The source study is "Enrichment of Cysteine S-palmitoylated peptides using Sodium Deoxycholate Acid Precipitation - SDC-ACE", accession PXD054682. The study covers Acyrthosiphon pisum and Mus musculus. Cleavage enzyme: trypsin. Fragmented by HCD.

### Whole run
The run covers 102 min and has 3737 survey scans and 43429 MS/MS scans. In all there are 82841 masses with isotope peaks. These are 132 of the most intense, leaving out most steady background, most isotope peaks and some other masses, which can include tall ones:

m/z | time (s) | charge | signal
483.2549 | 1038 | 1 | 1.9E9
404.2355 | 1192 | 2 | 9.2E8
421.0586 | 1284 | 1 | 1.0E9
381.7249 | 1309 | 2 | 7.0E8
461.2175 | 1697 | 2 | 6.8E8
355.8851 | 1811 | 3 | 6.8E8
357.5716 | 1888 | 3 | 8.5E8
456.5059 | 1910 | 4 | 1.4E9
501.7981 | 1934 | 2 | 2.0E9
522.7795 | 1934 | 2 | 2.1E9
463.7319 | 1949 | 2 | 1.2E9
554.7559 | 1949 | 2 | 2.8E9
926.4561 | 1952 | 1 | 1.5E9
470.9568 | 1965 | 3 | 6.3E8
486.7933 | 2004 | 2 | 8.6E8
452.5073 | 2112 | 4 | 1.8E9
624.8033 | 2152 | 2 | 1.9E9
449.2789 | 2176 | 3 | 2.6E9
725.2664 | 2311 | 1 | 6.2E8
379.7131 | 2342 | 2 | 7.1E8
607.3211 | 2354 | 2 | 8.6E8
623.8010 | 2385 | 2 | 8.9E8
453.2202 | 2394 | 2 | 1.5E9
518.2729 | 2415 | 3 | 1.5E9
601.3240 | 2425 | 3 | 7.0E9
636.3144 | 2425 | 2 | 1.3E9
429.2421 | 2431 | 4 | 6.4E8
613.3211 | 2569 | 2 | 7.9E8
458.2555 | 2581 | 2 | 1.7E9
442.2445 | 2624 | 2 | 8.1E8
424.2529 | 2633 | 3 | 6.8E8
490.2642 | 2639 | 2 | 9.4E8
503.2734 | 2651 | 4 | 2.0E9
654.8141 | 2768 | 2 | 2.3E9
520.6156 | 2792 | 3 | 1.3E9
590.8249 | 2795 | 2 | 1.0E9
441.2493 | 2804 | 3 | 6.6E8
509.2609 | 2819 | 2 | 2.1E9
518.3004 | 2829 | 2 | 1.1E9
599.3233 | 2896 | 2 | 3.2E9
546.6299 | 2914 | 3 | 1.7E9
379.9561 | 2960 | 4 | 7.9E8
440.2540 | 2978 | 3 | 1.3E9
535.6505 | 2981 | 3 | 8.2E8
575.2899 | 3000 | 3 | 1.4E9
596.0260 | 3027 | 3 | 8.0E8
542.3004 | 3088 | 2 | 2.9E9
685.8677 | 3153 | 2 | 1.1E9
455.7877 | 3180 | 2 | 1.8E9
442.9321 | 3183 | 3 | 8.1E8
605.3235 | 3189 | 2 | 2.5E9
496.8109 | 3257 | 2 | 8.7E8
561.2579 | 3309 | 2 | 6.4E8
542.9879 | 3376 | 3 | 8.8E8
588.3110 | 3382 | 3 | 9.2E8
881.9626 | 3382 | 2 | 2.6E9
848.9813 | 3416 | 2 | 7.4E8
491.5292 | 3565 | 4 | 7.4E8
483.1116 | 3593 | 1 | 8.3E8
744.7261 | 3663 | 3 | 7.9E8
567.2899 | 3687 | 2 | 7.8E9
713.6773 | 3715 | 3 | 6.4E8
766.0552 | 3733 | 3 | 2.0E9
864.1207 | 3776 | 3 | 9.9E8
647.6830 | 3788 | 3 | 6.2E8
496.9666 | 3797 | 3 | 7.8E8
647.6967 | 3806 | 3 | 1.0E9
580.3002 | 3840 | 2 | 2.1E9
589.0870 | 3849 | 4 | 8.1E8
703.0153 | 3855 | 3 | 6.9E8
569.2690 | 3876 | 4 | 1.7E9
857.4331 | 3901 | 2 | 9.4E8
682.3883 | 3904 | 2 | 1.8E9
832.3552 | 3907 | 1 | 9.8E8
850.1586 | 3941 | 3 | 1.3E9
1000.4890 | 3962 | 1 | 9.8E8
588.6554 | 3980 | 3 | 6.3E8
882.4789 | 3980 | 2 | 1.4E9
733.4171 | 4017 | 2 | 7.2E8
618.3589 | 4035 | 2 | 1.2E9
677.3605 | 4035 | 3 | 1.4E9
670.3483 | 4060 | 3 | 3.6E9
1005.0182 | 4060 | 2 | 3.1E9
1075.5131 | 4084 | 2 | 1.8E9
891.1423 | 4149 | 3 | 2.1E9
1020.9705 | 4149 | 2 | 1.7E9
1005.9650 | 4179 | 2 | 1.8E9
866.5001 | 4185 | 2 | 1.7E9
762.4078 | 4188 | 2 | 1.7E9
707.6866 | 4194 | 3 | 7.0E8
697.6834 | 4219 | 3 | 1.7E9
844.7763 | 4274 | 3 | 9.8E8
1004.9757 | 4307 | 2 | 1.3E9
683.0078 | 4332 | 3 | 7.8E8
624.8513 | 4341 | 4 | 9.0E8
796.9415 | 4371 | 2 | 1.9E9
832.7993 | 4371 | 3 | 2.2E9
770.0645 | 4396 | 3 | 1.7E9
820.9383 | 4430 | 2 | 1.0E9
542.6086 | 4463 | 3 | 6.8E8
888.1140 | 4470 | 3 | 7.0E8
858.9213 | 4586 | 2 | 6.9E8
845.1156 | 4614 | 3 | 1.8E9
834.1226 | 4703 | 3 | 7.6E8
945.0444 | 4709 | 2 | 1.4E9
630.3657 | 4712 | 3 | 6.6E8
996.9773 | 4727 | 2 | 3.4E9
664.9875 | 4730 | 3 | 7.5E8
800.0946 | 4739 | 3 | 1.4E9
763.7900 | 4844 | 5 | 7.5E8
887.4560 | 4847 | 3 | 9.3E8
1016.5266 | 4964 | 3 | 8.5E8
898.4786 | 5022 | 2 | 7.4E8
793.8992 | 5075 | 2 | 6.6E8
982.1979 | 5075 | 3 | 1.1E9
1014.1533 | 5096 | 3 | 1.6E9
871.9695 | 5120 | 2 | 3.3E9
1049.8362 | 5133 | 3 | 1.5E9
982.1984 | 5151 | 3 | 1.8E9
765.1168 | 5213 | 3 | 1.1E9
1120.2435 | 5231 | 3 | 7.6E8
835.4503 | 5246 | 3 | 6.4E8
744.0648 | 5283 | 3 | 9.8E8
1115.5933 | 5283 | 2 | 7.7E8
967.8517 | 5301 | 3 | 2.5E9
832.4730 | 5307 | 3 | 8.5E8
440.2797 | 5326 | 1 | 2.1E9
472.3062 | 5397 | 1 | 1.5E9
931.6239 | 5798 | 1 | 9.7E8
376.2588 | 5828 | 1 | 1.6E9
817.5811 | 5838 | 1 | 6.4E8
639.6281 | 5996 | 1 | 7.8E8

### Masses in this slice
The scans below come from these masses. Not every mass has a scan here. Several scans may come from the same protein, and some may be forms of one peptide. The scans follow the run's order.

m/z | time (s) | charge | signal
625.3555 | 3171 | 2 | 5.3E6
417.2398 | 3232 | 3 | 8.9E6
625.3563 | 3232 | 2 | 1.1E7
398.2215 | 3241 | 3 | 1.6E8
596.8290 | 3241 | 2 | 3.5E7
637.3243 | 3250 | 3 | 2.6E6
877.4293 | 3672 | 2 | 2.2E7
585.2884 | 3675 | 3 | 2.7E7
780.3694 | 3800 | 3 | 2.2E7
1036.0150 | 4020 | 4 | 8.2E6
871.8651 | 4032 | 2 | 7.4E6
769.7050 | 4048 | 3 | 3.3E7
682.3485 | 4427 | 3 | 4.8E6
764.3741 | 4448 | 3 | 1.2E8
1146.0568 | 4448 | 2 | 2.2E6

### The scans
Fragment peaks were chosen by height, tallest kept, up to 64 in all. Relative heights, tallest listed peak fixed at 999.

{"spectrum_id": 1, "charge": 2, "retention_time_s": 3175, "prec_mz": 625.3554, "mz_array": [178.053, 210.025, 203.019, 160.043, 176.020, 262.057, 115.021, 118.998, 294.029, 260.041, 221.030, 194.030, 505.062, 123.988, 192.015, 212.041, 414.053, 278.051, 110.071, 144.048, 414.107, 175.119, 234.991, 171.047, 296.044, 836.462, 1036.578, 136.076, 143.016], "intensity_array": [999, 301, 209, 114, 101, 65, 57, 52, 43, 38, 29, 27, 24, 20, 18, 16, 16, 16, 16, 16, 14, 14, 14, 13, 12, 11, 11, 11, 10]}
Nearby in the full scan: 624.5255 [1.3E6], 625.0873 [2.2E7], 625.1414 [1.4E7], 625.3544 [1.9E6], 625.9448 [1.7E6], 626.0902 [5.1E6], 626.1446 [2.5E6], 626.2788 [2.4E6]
Best match: GRSINLALSYR [80%]
Source protein: Kynurenine 3-monooxygenase (Kmo, Q91WN4), if the peptide is right
What each peak is: immonium Y at 136.08, y1 at 175.12, y7 at 836.46, y9 at 1036.58

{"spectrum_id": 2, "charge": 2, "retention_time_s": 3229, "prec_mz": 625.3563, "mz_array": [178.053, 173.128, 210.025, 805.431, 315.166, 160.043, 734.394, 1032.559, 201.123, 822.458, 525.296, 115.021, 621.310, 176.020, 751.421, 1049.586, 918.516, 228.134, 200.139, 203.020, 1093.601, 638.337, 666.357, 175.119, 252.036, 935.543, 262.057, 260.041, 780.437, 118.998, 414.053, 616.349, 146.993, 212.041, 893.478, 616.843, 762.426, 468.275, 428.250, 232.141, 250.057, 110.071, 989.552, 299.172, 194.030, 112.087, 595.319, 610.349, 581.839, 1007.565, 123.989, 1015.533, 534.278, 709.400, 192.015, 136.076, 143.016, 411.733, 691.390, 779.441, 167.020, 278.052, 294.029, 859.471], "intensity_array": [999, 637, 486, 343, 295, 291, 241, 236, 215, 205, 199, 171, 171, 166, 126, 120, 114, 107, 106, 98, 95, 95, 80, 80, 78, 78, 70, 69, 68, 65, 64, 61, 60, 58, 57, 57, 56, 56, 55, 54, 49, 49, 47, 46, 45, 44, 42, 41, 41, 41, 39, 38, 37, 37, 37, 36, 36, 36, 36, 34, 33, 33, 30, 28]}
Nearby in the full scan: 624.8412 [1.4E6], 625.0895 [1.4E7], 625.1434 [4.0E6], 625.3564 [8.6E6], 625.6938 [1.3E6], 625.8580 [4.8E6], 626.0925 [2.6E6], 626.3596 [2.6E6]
Best match: SINLALSYRGR [99%]
Source protein: Kynurenine 3-monooxygenase (Kmo, Q91WN4)
What each peak is: immonium R-NH3 at 112.09, immonium Y at 136.08, a2 at 173.13, y1 at 175.12, internal IN-CO at 200.14, b2 at 201.12, internal IN at 228.13, y2 at 232.14, internal NLA at 299.17, b3 at 315.17, y7++ at 411.73, b4 at 428.25, y8++ at 468.28, y9++ at 525.30, y4-NH3 at 534.28, y10++ at 581.84, precursor-H2O++ at 616.35, precursor-NH3++ at 616.84, y5-NH3 at 621.31, y5 at 638.34, y6-NH3 at 734.39, y6 at 751.42, y7-NH3 at 805.43, y7 at 822.46, y8-NH3 at 918.52, y8 at 935.54, y9-NH3 at 1032.56, y9 at 1049.59

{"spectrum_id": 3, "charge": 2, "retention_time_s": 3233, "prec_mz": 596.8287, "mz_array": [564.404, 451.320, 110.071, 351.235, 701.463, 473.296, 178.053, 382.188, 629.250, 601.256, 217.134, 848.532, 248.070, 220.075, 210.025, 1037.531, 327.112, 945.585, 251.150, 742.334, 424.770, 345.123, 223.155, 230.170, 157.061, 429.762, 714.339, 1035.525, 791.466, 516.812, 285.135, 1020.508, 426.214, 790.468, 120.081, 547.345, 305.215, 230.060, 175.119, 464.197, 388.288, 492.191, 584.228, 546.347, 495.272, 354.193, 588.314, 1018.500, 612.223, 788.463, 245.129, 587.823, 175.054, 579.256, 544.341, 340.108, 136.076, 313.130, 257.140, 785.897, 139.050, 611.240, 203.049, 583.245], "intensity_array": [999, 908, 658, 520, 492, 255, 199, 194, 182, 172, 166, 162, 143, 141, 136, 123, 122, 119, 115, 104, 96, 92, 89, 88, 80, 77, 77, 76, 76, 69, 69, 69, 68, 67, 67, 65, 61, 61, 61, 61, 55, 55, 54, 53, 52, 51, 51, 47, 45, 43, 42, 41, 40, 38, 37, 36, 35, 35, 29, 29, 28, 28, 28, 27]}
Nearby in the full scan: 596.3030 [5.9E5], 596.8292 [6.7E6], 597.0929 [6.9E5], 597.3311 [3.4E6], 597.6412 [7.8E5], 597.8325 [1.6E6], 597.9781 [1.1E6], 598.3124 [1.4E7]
Best match: C(+57.02)SPFHLK(+304.21) [99%]
Source protein: Kynurenine 3-monooxygenase (Kmo, Q91WN4)
What each peak is: immonium H at 110.07, immonium F at 120.08, internal PF-CO at 217.13, a2 at 220.08, internal HL-CO at 223.16, b2-H2O at 230.06, internal PF at 245.13, b2 at 248.07, internal HL at 251.15, internal FH-CO at 257.14, internal FH at 285.14, tag ion at 305.22, b3-H2O at 327.11, b3 at 345.12, internal PFH at 382.19, y4++ at 424.77, y1 at 451.32, a4 at 464.20, y5++ at 473.30, b4 at 492.19, internal PFHL at 495.27, y6++ at 516.81, y2 at 564.40, precursor-H2O++ at 587.82, precursor-NH3++ at 588.31, a5 at 601.26, b5-H2O at 611.24, b5 at 629.25, y3 at 701.46, a6 at 714.34, b6 at 742.33, y4 at 848.53, y5 at 945.59

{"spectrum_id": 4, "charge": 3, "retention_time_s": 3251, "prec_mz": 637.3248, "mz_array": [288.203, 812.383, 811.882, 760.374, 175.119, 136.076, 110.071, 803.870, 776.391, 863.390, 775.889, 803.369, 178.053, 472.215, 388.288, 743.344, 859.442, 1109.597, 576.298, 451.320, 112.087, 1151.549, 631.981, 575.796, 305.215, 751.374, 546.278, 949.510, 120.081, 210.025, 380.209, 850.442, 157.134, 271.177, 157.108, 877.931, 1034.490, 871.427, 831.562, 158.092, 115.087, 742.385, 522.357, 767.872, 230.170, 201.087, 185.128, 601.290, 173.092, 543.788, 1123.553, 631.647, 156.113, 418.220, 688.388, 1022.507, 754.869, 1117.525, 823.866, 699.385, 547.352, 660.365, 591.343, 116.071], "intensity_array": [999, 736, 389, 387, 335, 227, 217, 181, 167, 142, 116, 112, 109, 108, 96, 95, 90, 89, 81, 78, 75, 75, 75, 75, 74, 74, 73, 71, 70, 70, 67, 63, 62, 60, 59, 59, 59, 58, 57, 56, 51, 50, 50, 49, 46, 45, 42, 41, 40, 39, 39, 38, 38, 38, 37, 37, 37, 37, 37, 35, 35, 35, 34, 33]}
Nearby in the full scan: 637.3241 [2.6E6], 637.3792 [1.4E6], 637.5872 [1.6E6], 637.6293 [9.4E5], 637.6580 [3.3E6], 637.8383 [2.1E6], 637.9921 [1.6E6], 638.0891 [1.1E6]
Best match: RNFQVDVYEAREDIR [99%]
Source protein: Kynurenine 3-monooxygenase (Kmo, Q91WN4)
What each peak is: immonium R-NH3 at 112.09, immonium F at 120.08, immonium Y at 136.08, y1-H2O at 157.11, y1-NH3 at 158.09, internal EA-CO at 173.09, y1 at 175.12, internal EA at 201.09, y2-NH3 at 271.18, y2 at 288.20, y6++ at 380.21, b3 at 418.22, internal ARED at 472.22, b4 at 546.28, y9++ at 575.80, y9++ iso1 at 576.30, precursor-NH3+++ at 631.65, precursor-NH3+++ iso1 at 631.98, y6-NH3 at 742.39, b6-NH3 at 743.34, b6 at 760.37, b13-NH3++ at 803.37, b13-NH3++ iso1 at 803.87, b13++ at 811.88, b13++ iso1 at 812.38, b7 at 859.44, y7-NH3 at 871.43, b8 at 1022.51, y8-NH3 at 1034.49, a9 at 1123.55, b9 at 1151.55

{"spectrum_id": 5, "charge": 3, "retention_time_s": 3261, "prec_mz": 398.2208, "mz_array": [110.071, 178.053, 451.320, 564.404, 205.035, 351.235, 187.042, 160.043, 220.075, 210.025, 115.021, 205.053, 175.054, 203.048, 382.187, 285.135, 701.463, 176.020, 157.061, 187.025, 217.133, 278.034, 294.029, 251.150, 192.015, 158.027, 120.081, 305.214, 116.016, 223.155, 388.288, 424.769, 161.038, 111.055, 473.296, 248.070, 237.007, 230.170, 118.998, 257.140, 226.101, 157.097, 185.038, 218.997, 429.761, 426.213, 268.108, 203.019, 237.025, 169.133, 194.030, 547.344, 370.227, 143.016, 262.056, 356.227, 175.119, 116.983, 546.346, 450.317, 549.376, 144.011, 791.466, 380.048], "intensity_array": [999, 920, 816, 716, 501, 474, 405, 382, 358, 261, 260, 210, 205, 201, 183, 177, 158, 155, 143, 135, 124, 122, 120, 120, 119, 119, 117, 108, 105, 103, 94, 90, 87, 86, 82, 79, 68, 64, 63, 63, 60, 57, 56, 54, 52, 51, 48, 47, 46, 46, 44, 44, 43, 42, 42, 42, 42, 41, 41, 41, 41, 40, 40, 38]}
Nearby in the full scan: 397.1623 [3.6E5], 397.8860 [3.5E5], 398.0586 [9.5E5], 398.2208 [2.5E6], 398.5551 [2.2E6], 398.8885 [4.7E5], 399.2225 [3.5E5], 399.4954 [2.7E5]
The same neutral mass as scan 3, at another charge and at about the same time. Recurring here: that scan's b2, y1, y2, y3, y4++ and y5++.
Best match: C(+57.02)SPFHLK(+304.21) [98%]
Source protein: Kynurenine 3-monooxygenase (Kmo, Q91WN4)
What each peak is: immonium H at 110.07, immonium F at 120.08, a2 at 220.08, b2 at 248.07, tag ion at 305.21, y3++ at 351.24, internal PFH at 382.19, y4++ at 424.77, y1 at 451.32, y5++ at 473.30, y2 at 564.40, y3 at 701.46

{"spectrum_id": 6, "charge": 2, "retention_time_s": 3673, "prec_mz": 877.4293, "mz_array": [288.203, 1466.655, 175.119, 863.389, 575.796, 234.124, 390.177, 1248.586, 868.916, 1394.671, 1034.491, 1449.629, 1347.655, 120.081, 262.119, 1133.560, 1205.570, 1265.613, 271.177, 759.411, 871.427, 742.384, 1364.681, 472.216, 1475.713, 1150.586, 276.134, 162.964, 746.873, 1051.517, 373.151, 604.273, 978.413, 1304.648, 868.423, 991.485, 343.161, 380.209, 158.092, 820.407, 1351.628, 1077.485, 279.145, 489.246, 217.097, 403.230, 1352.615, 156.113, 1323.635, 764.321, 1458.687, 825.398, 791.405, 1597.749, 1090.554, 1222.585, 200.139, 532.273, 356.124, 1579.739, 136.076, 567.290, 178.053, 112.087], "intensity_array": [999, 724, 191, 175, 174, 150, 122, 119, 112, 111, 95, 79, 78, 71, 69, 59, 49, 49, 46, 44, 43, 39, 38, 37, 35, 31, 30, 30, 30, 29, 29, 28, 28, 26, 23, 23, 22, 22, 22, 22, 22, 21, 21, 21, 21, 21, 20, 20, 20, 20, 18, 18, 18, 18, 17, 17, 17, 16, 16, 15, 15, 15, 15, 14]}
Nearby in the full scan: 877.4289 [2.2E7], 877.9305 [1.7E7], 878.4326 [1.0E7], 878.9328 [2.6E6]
Relative to scan 4, the neutral mass is about 156.11 Da lighter. Recurring here: that scan's y1, y2 and y9++. Moved by the same mass: that scan's b3 to 262.12 (b2 here), b4 to 390.18 (b3 here), b6 to 604.27 (b5 here).
Best match: NFQVDVYEAREDIR [99%]
Source protein: Kynurenine 3-monooxygenase (Kmo, Q91WN4)
What each peak is: immonium R-NH3 at 112.09, immonium F at 120.08, immonium Y at 136.08, y1-NH3 at 158.09, y1 at 175.12, a2 at 234.12, b2 at 262.12, y2-NH3 at 271.18, internal FQ at 276.13, y2 at 288.20, internal QVD at 343.16, b3-NH3 at 373.15, b3 at 390.18, y3 at 403.23, b4-NH3 at 472.22, b4 at 489.25, y4 at 532.27, y9++ at 575.80, b5 at 604.27, y6-NH3 at 742.38, y12++ at 746.87, y6 at 759.41, y13++ at 820.41, precursor-H2O++ at 868.42, precursor-NH3++ at 868.92, y7-NH3 at 871.43, b8-NH3 at 978.41, y8-NH3 at 1034.49, y8 at 1051.52, y9-NH3 at 1133.56, y9 at 1150.59, b10 at 1222.59, y10-NH3 at 1248.59, y10 at 1265.61, a11 at 1323.64, y11-NH3 at 1347.66, b11 at 1351.63, y11 at 1364.68, b12-NH3 at 1449.63, b12 at 1466.66, y12-NH3 at 1475.71, b13 at 1579.74

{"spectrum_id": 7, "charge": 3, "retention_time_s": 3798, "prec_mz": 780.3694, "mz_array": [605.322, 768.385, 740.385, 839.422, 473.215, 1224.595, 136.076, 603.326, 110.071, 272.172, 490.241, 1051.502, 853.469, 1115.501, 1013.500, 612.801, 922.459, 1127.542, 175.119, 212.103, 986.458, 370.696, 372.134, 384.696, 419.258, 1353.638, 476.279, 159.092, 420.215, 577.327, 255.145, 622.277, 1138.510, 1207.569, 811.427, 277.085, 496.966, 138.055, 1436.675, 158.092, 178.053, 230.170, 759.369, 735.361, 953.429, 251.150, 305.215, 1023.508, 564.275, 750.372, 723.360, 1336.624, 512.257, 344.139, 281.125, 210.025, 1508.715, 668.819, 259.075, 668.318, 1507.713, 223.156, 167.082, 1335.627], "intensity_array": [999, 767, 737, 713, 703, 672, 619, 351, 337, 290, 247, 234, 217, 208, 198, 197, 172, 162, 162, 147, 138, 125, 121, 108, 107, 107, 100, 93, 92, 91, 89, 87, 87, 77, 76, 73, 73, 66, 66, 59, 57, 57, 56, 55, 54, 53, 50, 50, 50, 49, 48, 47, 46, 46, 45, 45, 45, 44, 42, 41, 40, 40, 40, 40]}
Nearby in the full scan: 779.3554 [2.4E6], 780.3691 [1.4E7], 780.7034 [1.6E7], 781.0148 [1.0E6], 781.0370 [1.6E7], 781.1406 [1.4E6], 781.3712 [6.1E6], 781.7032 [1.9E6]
Best match: (+304.21)-NGEYAM(+15.99)EPNC(+57.02)LHIW(+31.99)PR [90%]
Source protein: Kynurenine 3-monooxygenase (Kmo, Q91WN4)
What each peak is: immonium H at 110.07, immonium Y at 136.08, y1-NH3 at 158.09, immonium W at 159.09, y1 at 175.12, internal PN at 212.10, internal LH-CO at 223.16, internal LH at 251.15, y2-NH3 at 255.15, internal M(+15.99)E-H2O at 259.08, y2 at 272.17, internal M(+15.99)E at 277.09, tag ion at 305.22, y5++ at 370.70, internal PNC(+57.02) at 372.13, b1 at 419.26, y3-NH3 at 473.22, b2 at 476.28, y3 at 490.24, y8++ at 564.28, a3 at 577.33, y4 at 603.33, b3 at 605.32, y9++ at 612.80, internal PNC(+57.02)LH at 622.28, y10-H2O++ at 668.32, y10-H2O++ iso1 at 668.82, y5-NH3 at 723.36, internal PNC(+57.02)LHI at 735.36, y5 at 740.39, b4-H2O at 750.37, b4 at 768.39, a5 at 811.43, b5 at 839.42, y6 at 853.47, b6-CH4SO at 922.46, b6 at 986.46, y7 at 1013.50, b7-CH4SO at 1051.50, b7 at 1115.50, y8 at 1127.54, y9-NH3 at 1207.57, y9 at 1224.60, y10-H2O at 1335.63, y10-H2O iso1 at 1336.62, y10 at 1353.64, y11-CH4SO at 1436.68, y12-CH4SO at 1507.71, y12-CH4SO iso1 at 1508.72

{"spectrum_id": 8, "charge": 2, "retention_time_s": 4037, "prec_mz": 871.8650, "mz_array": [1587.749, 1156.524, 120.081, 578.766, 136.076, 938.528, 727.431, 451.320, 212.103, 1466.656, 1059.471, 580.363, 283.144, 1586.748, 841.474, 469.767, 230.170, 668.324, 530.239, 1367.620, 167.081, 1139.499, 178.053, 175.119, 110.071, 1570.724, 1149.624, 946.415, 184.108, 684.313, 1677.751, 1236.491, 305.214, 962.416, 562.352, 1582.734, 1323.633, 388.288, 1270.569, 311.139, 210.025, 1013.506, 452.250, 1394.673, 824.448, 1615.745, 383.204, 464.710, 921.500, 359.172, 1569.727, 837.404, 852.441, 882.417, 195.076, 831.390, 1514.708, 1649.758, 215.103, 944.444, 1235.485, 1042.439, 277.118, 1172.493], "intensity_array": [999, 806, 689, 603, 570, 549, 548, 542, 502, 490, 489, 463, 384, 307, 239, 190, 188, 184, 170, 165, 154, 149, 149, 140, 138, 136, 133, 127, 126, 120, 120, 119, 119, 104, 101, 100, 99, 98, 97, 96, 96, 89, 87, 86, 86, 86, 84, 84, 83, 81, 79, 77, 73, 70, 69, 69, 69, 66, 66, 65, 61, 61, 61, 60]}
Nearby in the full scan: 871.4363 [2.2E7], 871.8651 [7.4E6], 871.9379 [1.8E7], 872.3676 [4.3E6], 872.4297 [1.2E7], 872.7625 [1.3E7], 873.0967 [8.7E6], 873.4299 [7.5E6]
Best match: (+304.21)-M(+15.99)TDYDC(+57.02)EFENV [90%]
Source protein: Dermatopontin (Dpt, Q9QZZ6)
What each peak is: immonium F at 120.08, immonium Y at 136.08, y2-NH3 at 215.10, tag ion at 305.21, b1 at 452.25, b3 at 668.32, b4 at 831.39, b5-CH4SO at 882.42, b5 at 946.42, b7 at 1235.49

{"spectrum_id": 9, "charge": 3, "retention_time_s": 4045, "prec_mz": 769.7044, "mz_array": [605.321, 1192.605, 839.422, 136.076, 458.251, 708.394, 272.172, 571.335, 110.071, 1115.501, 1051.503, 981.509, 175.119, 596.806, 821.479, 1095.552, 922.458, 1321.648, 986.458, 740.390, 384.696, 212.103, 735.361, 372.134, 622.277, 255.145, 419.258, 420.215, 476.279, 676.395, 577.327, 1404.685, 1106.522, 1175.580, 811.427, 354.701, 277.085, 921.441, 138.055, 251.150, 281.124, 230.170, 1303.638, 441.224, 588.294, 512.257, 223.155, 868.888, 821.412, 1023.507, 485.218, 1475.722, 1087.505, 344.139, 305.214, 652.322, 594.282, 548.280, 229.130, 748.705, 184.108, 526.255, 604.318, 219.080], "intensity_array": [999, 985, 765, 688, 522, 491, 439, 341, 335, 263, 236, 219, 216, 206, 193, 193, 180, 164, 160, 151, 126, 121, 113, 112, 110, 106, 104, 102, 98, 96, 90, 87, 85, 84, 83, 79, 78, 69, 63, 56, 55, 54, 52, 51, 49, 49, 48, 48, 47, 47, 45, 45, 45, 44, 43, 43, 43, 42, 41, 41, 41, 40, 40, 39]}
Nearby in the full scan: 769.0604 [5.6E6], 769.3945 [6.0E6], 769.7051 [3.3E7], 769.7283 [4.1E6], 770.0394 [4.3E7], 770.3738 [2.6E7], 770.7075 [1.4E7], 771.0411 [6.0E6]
Compared with scan 7, the neutral mass is about 32.00 Da lighter. The peaks in common include scan 7's b1, b2, b3, b5, b6, b7, y1 and y2. Shifted by that mass, divided by the ion's charge: scan 7's y3 to 458.25, y4 to 571.34, y5 to 708.39, y5++ to 354.70, y6 to 821.48.
Best match: (+304.21)-NGEYAM(+15.99)EPNC(+57.02)LHIWPR [99%]
Source protein: Kynurenine 3-monooxygenase (Kmo, Q91WN4)
What each peak is: immonium H at 110.07, immonium Y at 136.08, y1 at 175.12, internal PN-CO at 184.11, internal PN at 212.10, internal AM(+15.99) at 219.08, internal LH-CO at 223.16, internal LH at 251.15, y2-NH3 at 255.15, y2 at 272.17, internal M(+15.99)E at 277.09, tag ion at 305.21, y5++ at 354.70, internal PNC(+57.02) at 372.13, b1 at 419.26, y3-NH3 at 441.22, y3 at 458.25, b2 at 476.28, internal PNC(+57.02)L at 485.22, y8++ at 548.28, y4 at 571.34, a3 at 577.33, b3-NH3 at 588.29, y9++ at 596.81, b3 at 605.32, internal PNC(+57.02)LH at 622.28, y10-H2O++ at 652.32, y5 at 708.39, internal PNC(+57.02)LHI at 735.36, a5 at 811.43, b5-H2O at 821.41, y6 at 821.48, b5 at 839.42, b12++ at 868.89, b6-CH4SO at 922.46, y7 at 981.51, b6 at 986.46, b7-CH4SO at 1051.50, a7 at 1087.51, y8 at 1095.55, b7 at 1115.50, y9-NH3 at 1175.58, y9 at 1192.61, y10-H2O at 1303.64, y10 at 1321.65, y11-CH4SO at 1404.69, y12-CH4SO at 1475.72

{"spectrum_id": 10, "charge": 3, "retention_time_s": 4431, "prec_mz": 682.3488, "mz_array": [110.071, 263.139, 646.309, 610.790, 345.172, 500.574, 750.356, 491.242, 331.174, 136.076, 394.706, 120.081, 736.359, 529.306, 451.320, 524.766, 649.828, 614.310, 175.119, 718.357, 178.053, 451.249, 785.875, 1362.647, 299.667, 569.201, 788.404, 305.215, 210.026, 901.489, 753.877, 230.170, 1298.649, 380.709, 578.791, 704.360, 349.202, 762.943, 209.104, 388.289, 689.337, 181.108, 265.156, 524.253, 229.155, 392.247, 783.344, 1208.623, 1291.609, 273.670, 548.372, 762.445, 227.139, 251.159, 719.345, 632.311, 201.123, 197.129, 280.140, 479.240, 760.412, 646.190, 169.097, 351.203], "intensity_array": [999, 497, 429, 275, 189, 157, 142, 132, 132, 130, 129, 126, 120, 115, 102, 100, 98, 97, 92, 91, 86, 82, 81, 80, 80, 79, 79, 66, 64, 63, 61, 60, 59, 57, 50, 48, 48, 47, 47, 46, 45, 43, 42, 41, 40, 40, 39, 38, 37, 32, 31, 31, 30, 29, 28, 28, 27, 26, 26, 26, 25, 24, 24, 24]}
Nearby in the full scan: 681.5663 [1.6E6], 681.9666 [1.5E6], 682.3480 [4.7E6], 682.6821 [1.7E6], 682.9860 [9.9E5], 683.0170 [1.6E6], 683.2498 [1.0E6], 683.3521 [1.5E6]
Best match: (+304.21)-SHC(+57.02)VLM(+15.99)GDAAHAIVPF [99%]
Source protein: Kynurenine 3-monooxygenase (Kmo, Q91WN4)
What each peak is: immonium H at 110.07, immonium F at 120.08, internal AH-CO at 181.11, internal VP at 197.13, internal AH at 209.10, y2 at 263.14, b2++ at 265.16, internal AAH at 280.14, tag ion at 305.22, b3++ at 345.17, b1 at 392.25, b4++ at 394.71, b5++ at 451.25, b6++ at 524.77, b2 at 529.31, b8++ at 610.79, b9++ at 646.31, b3 at 689.34, b11++ at 750.36, a4 at 760.41, b12++ at 785.88, b4 at 788.40, b5 at 901.49, b9 at 1291.61, b10-CH4SO at 1298.65, b10 at 1362.65

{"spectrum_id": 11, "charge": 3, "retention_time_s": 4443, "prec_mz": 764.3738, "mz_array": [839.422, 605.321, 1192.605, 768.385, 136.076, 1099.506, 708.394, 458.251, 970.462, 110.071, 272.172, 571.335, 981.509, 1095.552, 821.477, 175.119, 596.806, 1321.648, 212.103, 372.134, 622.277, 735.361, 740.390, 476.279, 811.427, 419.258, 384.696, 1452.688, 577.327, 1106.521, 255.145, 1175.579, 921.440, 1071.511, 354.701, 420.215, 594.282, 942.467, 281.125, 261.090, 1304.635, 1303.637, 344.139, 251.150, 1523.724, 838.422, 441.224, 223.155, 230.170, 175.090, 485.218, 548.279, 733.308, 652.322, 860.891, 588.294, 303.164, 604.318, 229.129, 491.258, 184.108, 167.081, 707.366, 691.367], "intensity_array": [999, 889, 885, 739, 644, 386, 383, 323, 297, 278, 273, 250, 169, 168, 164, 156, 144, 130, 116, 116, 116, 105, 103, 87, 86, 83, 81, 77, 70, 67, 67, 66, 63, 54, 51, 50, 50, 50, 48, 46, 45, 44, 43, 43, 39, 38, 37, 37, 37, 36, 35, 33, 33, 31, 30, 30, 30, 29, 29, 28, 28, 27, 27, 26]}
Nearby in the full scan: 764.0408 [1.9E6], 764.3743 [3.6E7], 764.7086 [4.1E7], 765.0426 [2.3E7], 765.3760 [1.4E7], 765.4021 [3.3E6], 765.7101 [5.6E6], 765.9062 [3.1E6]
Relative to scan 9, this peptide measures about 15.99 Da lighter. The peaks in common include scan 9's y5++, y6, y7, y8, y8++, y9, y9++ and y10. Moved by the same mass, divided by the ion's charge: scan 9's b6 to 970.46, b7 to 1099.51, b12++ to 860.89.
Best match: (+304.21)-NGEYAMEPNC(+57.02)LHIWPR [99%]
Source protein: Kynurenine 3-monooxygenase (Kmo, Q91WN4)
What each peak is: immonium H at 110.07, immonium Y at 136.08, y1 at 175.12, internal PN-CO at 184.11, internal PN at 212.10, internal LH-CO at 223.16, internal LH at 251.15, y2-NH3 at 255.15, internal ME at 261.09, y2 at 272.17, y5++ at 354.70, internal PNC(+57.02) at 372.13, b1 at 419.26, y3-NH3 at 441.22, y3 at 458.25, b2 at 476.28, internal PNC(+57.02)L at 485.22, y7++ at 491.26, y8++ at 548.28, y4 at 571.34, a3 at 577.33, b3-NH3 at 588.29, y9++ at 596.81, b3 at 605.32, internal PNC(+57.02)LH at 622.28, y10-H2O++ at 652.32, y5-NH3 at 691.37, y5 at 708.39, internal PNC(+57.02)LHI at 735.36, a4 at 740.39, b4 at 768.39, a5 at 811.43, y6 at 821.48, b5 at 839.42, b12++ at 860.89, a6 at 942.47, b6 at 970.46, y7 at 981.51, a7 at 1071.51, y8 at 1095.55, b7 at 1099.51, y9-NH3 at 1175.58, y9 at 1192.61, y10-H2O at 1303.64, y10-H2O iso1 at 1304.64, y10 at 1321.65, y11 at 1452.69, y12 at 1523.72

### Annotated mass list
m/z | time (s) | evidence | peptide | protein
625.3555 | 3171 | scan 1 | GRSINLALSYR (uncertain) | Kmo, if the peptide is right
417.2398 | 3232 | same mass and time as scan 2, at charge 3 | SINLALSYRGR | Kmo
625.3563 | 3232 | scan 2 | SINLALSYRGR | Kmo
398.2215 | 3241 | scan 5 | C(+57.02)SPFHLK(+304.21) | Kmo
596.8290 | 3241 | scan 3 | C(+57.02)SPFHLK(+304.21) | Kmo
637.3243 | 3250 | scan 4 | RNFQVDVYEAREDIR | Kmo
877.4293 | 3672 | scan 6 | NFQVDVYEAREDIR | Kmo
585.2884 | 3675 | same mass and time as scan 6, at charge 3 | NFQVDVYEAREDIR | Kmo
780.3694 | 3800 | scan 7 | (+304.21)-NGEYAM(+15.99)EPNC(+57.02)LHIW(+31.99)PR | Kmo
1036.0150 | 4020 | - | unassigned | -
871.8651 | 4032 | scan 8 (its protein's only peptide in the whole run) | (+304.21)-M(+15.99)TDYDC(+57.02)EFENV | Dpt (rests on one peptide)
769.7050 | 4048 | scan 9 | (+304.21)-NGEYAM(+15.99)EPNC(+57.02)LHIWPR | Kmo
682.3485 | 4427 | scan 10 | (+304.21)-SHC(+57.02)VLM(+15.99)GDAAHAIVPF | Kmo
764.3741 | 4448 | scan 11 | (+304.21)-NGEYAMEPNC(+57.02)LHIWPR | Kmo
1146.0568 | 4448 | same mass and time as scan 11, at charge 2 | (+304.21)-NGEYAMEPNC(+57.02)LHIWPR | Kmo

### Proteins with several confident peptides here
- Scans 2, 3, 4, 5, 6, 7, 9, 10 and 11: 6 peptides of Kynurenine 3-monooxygenase (Kmo, Q91WN4). These scans cover residues 30-44, 53-63, 203-218 and 290-312 of its 479 residues. Scan 1 may belong here too.